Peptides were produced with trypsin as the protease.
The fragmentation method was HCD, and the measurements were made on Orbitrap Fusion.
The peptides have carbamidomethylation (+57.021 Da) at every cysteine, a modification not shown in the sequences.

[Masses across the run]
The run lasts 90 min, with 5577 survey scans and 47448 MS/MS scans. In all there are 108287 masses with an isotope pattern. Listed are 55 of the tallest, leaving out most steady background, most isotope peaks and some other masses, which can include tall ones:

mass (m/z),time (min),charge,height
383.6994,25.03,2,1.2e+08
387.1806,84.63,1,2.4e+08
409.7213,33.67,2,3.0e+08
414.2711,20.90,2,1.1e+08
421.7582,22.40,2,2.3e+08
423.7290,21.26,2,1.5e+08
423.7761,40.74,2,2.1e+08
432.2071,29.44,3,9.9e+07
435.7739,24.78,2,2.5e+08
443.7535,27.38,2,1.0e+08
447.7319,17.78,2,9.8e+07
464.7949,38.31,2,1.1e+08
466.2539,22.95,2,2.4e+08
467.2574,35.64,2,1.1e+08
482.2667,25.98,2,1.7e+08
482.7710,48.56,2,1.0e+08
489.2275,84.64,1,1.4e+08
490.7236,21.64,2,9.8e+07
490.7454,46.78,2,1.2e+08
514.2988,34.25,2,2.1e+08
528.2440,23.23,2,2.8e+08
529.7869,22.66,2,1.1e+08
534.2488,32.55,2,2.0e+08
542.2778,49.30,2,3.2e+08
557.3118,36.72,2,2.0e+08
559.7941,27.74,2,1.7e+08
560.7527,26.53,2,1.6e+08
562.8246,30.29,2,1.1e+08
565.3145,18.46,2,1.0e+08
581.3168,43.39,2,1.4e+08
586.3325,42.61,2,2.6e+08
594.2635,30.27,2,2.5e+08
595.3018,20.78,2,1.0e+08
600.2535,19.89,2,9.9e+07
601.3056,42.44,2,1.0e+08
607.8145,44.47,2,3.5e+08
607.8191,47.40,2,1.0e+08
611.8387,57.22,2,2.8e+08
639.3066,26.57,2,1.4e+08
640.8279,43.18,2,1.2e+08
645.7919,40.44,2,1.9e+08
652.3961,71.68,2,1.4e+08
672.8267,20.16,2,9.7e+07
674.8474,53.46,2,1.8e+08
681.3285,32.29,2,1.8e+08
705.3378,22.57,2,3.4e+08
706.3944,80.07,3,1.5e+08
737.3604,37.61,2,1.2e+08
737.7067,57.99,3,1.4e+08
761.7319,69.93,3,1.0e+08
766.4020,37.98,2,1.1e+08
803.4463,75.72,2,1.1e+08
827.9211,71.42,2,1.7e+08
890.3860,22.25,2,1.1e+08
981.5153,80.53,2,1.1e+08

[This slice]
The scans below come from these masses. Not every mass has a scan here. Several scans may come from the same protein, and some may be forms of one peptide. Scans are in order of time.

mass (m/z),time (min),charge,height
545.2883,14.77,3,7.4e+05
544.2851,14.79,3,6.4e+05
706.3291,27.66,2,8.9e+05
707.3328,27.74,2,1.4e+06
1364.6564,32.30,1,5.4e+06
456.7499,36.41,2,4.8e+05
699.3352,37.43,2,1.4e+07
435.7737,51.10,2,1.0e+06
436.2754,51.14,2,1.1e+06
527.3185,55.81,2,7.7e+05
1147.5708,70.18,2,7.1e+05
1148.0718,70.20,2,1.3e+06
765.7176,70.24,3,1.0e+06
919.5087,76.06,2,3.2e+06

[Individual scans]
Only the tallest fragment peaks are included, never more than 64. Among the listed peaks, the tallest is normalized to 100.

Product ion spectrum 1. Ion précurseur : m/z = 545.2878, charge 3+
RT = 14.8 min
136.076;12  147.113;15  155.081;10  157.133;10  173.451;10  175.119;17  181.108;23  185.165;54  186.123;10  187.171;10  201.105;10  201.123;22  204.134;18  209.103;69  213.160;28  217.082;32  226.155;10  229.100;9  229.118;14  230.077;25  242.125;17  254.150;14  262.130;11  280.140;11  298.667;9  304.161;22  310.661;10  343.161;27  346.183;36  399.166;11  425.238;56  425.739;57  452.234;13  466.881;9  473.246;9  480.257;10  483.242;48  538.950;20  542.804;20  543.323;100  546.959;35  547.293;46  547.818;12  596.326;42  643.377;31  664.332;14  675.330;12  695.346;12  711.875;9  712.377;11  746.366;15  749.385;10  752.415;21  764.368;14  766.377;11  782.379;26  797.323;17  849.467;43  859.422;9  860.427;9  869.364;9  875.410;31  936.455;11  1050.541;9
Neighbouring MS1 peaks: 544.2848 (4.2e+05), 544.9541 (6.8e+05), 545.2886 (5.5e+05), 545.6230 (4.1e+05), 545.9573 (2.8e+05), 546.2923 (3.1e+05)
Proposed peptides:
#1 HAASLTGGSPGVLHGNR picked at isotope +3 (0.99)
Peaks accounted for: 175.12 (y1), 181.11 (a2), 209.10 (b2), 242.13 (y4 2+), 254.15 (internal PGV), 262.13 (b3-H2O), 280.14 (b3), 298.67 (y5 2+), 310.66 (b7-H2O 2+), 346.18 (y3), 425.24 (y8 2+), 425.74 (y8 2+ M+1), 480.26 (b5), 483.24 (y4), 596.33 (y5), 695.35 (b8), 711.88 (y15 2+), 712.38 (y15 2+ M+1), 752.42 (y7), 764.37 (b9-H2O), 782.38 (b9), 849.47 (y8), 936.46 (b11), 1050.54 (y11)

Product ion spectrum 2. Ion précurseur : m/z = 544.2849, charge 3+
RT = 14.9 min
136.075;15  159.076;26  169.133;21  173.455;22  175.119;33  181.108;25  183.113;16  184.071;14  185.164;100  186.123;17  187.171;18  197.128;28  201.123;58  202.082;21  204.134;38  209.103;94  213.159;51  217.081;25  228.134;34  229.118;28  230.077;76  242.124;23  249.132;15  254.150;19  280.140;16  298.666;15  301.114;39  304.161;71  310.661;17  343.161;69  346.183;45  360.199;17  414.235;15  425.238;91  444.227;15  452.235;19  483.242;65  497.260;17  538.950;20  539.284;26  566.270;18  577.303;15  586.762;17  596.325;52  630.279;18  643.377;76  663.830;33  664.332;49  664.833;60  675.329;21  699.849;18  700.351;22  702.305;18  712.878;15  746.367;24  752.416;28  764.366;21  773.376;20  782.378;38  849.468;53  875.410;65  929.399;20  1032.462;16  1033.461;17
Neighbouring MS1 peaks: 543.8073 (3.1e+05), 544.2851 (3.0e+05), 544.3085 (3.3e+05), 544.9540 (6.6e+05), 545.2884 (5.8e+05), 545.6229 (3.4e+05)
Proposed peptides:
#1 HAASLTGGSPGVLHGNR (0.99)
Peaks accounted for: 175.12 (y1), 181.11 (a2), 184.07 (internal GGS-H2O), 202.08 (internal GGS), 209.10 (b2), 242.12 (y4 2+), 254.15 (internal PGV), 280.14 (b3), 298.67 (y5 2+), 310.66 (b7-H2O 2+), 346.18 (y3), 425.24 (y8 2+), 483.24 (y4), 497.26 (y10 2+), 596.33 (y5), 752.42 (y7), 764.37 (b9-H2O), 782.38 (b9), 849.47 (y8)

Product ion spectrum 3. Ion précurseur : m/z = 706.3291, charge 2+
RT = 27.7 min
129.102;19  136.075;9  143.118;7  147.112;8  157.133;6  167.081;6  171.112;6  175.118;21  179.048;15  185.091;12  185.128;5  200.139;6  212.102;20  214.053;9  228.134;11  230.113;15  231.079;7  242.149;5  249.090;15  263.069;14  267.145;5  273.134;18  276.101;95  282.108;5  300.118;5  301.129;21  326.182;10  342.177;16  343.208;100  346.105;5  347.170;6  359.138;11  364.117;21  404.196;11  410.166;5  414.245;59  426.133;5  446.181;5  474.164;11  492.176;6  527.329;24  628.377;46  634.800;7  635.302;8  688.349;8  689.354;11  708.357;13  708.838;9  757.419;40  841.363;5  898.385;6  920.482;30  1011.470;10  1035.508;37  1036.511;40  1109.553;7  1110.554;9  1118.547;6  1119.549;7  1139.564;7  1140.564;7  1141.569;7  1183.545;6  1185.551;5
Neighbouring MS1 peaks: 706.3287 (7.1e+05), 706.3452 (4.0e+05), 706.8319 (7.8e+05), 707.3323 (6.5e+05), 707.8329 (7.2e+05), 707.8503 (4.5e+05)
Proposed peptides:
#1 GATM[Oxidation]DYETLAPAR (0.99)
Peaks accounted for: 136.08 (Imm-Y), 157.13 (internal LA-CO), 175.12 (y1), 185.13 (internal LA), 212.10 (b3-H2O), 230.11 (b3), 231.08 (internal TM[Oxidation]-H2O), 249.09 (internal TM[Oxidation]), 263.07 (internal M[Oxidation]D), 326.18 (y3-NH3), 343.21 (y3), 346.11 (internal TM[Oxidation]D-H2O), 359.14 (b4-H2O), 364.12 (internal TM[Oxidation]D), 414.25 (y4), 426.13 (internal M[Oxidation]DY), 474.16 (b5-H2O), 492.18 (b5), 527.33 (y5), 628.38 (y6), 757.42 (y7), 920.48 (y8), 1035.51 (y9), 1036.51 (y9 M+1), 1118.55 (y10-CH4SO), 1119.55 (y10-CH4SO M+1)

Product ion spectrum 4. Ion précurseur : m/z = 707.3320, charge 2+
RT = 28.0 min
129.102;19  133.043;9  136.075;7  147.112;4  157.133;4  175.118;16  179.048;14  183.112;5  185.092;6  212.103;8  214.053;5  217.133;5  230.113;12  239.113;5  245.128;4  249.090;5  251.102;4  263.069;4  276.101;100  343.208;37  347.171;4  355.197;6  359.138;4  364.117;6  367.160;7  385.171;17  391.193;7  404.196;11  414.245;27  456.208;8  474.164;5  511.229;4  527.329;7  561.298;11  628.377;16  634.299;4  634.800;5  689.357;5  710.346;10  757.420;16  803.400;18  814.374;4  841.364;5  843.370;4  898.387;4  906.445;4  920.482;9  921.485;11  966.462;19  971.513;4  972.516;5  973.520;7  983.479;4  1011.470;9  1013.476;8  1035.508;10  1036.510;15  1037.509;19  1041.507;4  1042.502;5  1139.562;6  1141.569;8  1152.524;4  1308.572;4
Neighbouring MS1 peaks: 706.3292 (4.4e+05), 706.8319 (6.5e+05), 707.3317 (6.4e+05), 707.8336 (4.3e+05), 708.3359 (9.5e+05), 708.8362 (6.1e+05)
Proposed peptides:
#1 GATM[Oxidation]DYETLAPAR picked at isotope +2 (0.99)
Peaks accounted for: 136.08 (Imm-Y), 175.12 (y1), 212.10 (b3-H2O), 230.11 (b3), 343.21 (y3), 359.14 (b4-H2O), 364.12 (internal TM[Oxidation]D), 414.25 (y4), 474.16 (b5-H2O), 527.33 (y5), 628.38 (y6), 757.42 (y7), 920.48 (y8), 921.49 (y8 M+1), 1035.51 (y9), 1036.51 (y9 M+1), 1037.51 (y9 M+2)

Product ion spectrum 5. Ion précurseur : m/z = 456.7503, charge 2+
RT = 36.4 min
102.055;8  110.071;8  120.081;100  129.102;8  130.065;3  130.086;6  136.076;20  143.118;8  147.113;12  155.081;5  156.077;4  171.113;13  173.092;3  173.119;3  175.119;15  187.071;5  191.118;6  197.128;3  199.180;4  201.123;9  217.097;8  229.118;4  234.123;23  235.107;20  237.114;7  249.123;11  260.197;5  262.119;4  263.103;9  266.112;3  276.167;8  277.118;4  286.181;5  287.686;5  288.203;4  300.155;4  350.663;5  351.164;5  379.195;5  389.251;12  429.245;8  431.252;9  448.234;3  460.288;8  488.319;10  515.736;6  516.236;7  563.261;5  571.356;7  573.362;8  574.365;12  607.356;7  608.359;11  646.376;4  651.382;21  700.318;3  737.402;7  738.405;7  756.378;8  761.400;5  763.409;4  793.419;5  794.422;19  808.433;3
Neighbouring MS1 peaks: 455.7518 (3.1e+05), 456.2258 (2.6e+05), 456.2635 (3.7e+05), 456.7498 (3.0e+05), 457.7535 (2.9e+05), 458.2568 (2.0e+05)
Proposed peptides:
#1 NFYVLTR (0.95)
Peaks accounted for: 120.08 (Imm-F), 136.08 (Imm-Y), 175.12 (y1), 234.12 (a2), 262.12 (b2), 276.17 (y2), 389.25 (y3), 448.23 (p-NH3 2+), 488.32 (y4), 651.38 (y5)

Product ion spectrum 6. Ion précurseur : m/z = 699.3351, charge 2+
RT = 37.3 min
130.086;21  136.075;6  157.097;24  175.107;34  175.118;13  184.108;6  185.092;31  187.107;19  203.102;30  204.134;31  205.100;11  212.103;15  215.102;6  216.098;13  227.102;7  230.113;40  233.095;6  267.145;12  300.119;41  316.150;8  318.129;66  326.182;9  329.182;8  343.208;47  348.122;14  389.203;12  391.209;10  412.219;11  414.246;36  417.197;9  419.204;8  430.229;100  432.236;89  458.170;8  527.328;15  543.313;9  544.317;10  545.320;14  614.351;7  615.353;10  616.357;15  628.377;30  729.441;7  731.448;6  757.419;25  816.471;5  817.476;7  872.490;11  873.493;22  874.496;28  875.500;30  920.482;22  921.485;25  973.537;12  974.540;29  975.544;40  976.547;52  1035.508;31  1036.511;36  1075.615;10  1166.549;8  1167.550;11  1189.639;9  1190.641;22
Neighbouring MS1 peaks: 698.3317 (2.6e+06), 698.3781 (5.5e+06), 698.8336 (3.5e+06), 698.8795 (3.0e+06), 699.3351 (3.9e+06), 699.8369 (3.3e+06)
Proposed peptides:
#1 GATMDYETLAPAR picked at isotope +2 (0.99)
Peaks accounted for: 136.08 (Imm-Y), 175.12 (y1), 212.10 (b3-H2O), 230.11 (b3), 326.18 (y3-NH3), 343.21 (y3), 348.12 (internal TMD), 414.25 (y4), 458.17 (b5-H2O), 527.33 (y5), 628.38 (y6), 757.42 (y7), 920.48 (y8), 921.49 (y8 M+1), 1035.51 (y9), 1036.51 (y9 M+1), 1166.55 (y10), 1167.55 (y10 M+1)

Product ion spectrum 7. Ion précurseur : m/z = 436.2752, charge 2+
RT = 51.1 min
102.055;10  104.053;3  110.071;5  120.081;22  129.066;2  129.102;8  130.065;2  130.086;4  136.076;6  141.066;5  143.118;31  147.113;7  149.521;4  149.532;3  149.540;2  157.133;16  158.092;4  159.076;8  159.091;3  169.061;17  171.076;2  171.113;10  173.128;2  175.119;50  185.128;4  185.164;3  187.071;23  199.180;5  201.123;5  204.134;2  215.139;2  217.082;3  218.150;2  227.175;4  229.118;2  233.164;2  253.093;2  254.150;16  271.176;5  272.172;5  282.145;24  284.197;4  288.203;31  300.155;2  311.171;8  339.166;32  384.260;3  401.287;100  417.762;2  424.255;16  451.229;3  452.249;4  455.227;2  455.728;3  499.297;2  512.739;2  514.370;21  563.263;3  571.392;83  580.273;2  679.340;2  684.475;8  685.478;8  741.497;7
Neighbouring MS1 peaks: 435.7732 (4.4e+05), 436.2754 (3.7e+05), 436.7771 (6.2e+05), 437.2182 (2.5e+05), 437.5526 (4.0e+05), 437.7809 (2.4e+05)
Proposed peptides:
#1 EGLGILLR picked at isotope +1 (0.99)
Peaks accounted for: 102.06 (a1), 143.12 (internal GL-CO), 158.09 (y1-NH3), 159.08 (a2), 169.06 (b2-H2O), 171.11 (internal GL), 175.12 (y1), 187.07 (b2), 199.18 (internal IL-CO), 227.18 (internal IL), 271.18 (y2-NH3), 282.15 (b3-H2O), 284.20 (internal LGI), 288.20 (y2), 300.16 (b3), 339.17 (b4-H2O), 384.26 (y3-NH3), 401.29 (y3), 452.25 (b5-H2O), 514.37 (y4), 571.39 (y5), 684.48 (y6), 685.48 (y6 M+1), 741.50 (y7)

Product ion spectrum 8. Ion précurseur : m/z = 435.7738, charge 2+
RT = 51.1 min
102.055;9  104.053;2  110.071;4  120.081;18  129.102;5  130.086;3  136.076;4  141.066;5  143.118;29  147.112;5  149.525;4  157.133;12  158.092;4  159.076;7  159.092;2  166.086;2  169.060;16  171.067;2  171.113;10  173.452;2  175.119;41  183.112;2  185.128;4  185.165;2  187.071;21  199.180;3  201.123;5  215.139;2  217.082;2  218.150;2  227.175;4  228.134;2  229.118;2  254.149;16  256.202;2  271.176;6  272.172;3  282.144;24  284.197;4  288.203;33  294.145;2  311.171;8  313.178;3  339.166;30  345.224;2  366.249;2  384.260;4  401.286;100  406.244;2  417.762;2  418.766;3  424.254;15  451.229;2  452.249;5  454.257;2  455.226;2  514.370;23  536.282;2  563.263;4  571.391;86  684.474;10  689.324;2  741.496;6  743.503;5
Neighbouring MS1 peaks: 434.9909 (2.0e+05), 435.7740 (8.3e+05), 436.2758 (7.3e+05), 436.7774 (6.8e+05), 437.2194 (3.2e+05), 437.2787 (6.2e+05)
Proposed peptides:
#1 EGLGILLR (0.99)
Peaks accounted for: 102.06 (a1), 143.12 (internal GL-CO), 158.09 (y1-NH3), 159.08 (a2), 169.06 (b2-H2O), 171.11 (internal GL), 175.12 (y1), 187.07 (b2), 199.18 (internal IL-CO), 227.18 (internal IL), 228.13 (internal GLG), 271.18 (y2-NH3), 282.14 (b3-H2O), 284.20 (internal LGI), 288.20 (y2), 339.17 (b4-H2O), 384.26 (y3-NH3), 401.29 (y3), 452.25 (b5-H2O), 514.37 (y4), 571.39 (y5), 684.47 (y6), 741.50 (y7)

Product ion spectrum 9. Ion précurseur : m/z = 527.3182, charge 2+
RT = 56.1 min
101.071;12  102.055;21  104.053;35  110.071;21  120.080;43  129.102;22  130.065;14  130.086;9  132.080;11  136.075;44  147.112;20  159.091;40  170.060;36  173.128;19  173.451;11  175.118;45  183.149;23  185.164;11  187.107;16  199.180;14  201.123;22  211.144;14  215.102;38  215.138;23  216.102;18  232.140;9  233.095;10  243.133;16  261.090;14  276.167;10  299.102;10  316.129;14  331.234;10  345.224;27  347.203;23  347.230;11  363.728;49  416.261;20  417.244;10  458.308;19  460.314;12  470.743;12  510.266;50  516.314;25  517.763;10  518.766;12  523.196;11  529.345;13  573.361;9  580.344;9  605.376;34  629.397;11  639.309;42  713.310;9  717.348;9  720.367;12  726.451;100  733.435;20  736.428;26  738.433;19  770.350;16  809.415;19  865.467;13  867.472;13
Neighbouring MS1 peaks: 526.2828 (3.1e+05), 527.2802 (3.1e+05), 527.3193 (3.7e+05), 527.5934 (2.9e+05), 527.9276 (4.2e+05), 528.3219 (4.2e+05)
Proposed peptides:
#1 VDIPIVGNVK (0.99)
Peaks accounted for: 129.10 (y1-H2O), 130.09 (y1-NH3), 147.11 (y1), 187.11 (a2), 215.10 (b2), 363.73 (y7 2+), 417.24 (y4), 516.31 (y5), 580.34 (internal PIVGNV), 629.40 (y6), 726.45 (y7)

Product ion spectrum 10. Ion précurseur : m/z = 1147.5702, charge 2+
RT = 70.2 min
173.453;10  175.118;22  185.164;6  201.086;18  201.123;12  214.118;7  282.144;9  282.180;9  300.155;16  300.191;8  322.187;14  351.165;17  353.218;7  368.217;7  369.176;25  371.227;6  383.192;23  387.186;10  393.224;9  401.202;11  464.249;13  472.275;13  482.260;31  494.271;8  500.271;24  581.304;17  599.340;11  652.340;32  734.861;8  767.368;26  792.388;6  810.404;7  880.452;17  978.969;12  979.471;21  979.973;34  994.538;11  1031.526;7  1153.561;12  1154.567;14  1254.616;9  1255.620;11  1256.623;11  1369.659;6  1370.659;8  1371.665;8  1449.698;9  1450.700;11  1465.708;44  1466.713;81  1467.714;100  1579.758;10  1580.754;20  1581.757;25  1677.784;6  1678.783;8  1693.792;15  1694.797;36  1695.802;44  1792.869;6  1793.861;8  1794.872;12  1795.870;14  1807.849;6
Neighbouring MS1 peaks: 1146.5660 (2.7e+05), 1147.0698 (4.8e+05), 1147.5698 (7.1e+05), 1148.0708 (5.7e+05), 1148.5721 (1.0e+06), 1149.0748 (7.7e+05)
Proposed peptides:
#1 EAVSLVDNPNTCIIDASTAFR picked at isotope +1 (0.90)
Peaks accounted for: 175.12 (y1), 201.09 (b2), 201.12 (internal SL), 282.14 (b3-H2O), 282.18 (internal VSL-H2O), 300.16 (b3), 300.19 (internal VSL), 322.19 (y2), 369.18 (b4-H2O), 371.23 (internal AVSL), 387.19 (b4), 393.22 (y3), 472.28 (a5), 482.26 (b5-H2O), 494.27 (y4), 500.27 (b5), 581.30 (y5), 599.34 (b6), 652.34 (y6), 767.37 (y7), 810.40 (b8-H2O), 880.45 (y8), 1153.56 (y10), 1154.57 (y10 M+1), 1254.62 (y11), 1255.62 (y11 M+1), 1256.62 (y11 M+2), 1465.71 (y13), 1466.71 (y13 M+1), 1467.71 (y13 M+2), 1579.76 (y14), 1580.75 (y14 M+1), 1581.76 (y14 M+2), 1793.86 (y16), 1794.87 (y16 M+1), 1795.87 (y16 M+2)

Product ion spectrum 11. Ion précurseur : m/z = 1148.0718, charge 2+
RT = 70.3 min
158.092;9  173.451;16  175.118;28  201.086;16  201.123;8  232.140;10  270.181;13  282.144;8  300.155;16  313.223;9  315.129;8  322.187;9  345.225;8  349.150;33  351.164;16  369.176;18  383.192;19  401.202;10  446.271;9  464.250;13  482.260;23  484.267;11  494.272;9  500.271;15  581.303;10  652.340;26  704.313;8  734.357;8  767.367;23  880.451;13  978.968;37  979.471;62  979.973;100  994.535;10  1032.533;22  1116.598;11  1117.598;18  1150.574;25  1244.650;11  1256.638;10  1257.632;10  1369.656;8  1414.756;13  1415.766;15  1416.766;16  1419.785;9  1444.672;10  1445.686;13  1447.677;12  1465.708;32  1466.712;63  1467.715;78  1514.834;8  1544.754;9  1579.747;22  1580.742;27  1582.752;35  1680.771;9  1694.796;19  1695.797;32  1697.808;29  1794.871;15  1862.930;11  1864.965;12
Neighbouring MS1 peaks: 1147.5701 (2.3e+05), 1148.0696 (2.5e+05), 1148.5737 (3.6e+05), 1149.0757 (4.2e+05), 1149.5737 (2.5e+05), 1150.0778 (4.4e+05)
Proposed peptides:
#1 EAVSLVDNPNTCIIDASTAFR picked at isotope +2 (0.90)
Peaks accounted for: 158.09 (y1-NH3), 175.12 (y1), 201.09 (b2), 282.14 (b3-H2O), 300.16 (b3), 322.19 (y2), 369.18 (b4-H2O), 482.26 (b5-H2O), 494.27 (y4), 500.27 (b5), 581.30 (y5), 652.34 (y6), 767.37 (y7), 880.45 (y8), 1465.71 (y13), 1466.71 (y13 M+1), 1467.72 (y13 M+2), 1579.75 (y14), 1580.74 (y14 M+1), 1695.80 (b16-NH3)

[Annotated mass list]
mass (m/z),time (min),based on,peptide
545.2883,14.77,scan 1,HAASLTGGSPGVLHGNR picked at isotope +3
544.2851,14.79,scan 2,HAASLTGGSPGVLHGNR
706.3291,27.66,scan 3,GATM[Oxidation]DYETLAPAR
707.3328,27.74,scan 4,GATM[Oxidation]DYETLAPAR picked at isotope +2
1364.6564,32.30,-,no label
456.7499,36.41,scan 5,NFYVLTR
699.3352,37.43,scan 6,GATMDYETLAPAR picked at isotope +2
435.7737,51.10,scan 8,EGLGILLR
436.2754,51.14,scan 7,EGLGILLR picked at isotope +1
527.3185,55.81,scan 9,VDIPIVGNVK
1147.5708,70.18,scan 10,EAVSLVDNPNTCIIDASTAFR picked at isotope +1
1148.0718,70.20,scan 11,EAVSLVDNPNTCIIDASTAFR picked at isotope +2
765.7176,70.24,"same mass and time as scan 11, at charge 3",EAVSLVDNPNTCIIDASTAFR picked at isotope +2
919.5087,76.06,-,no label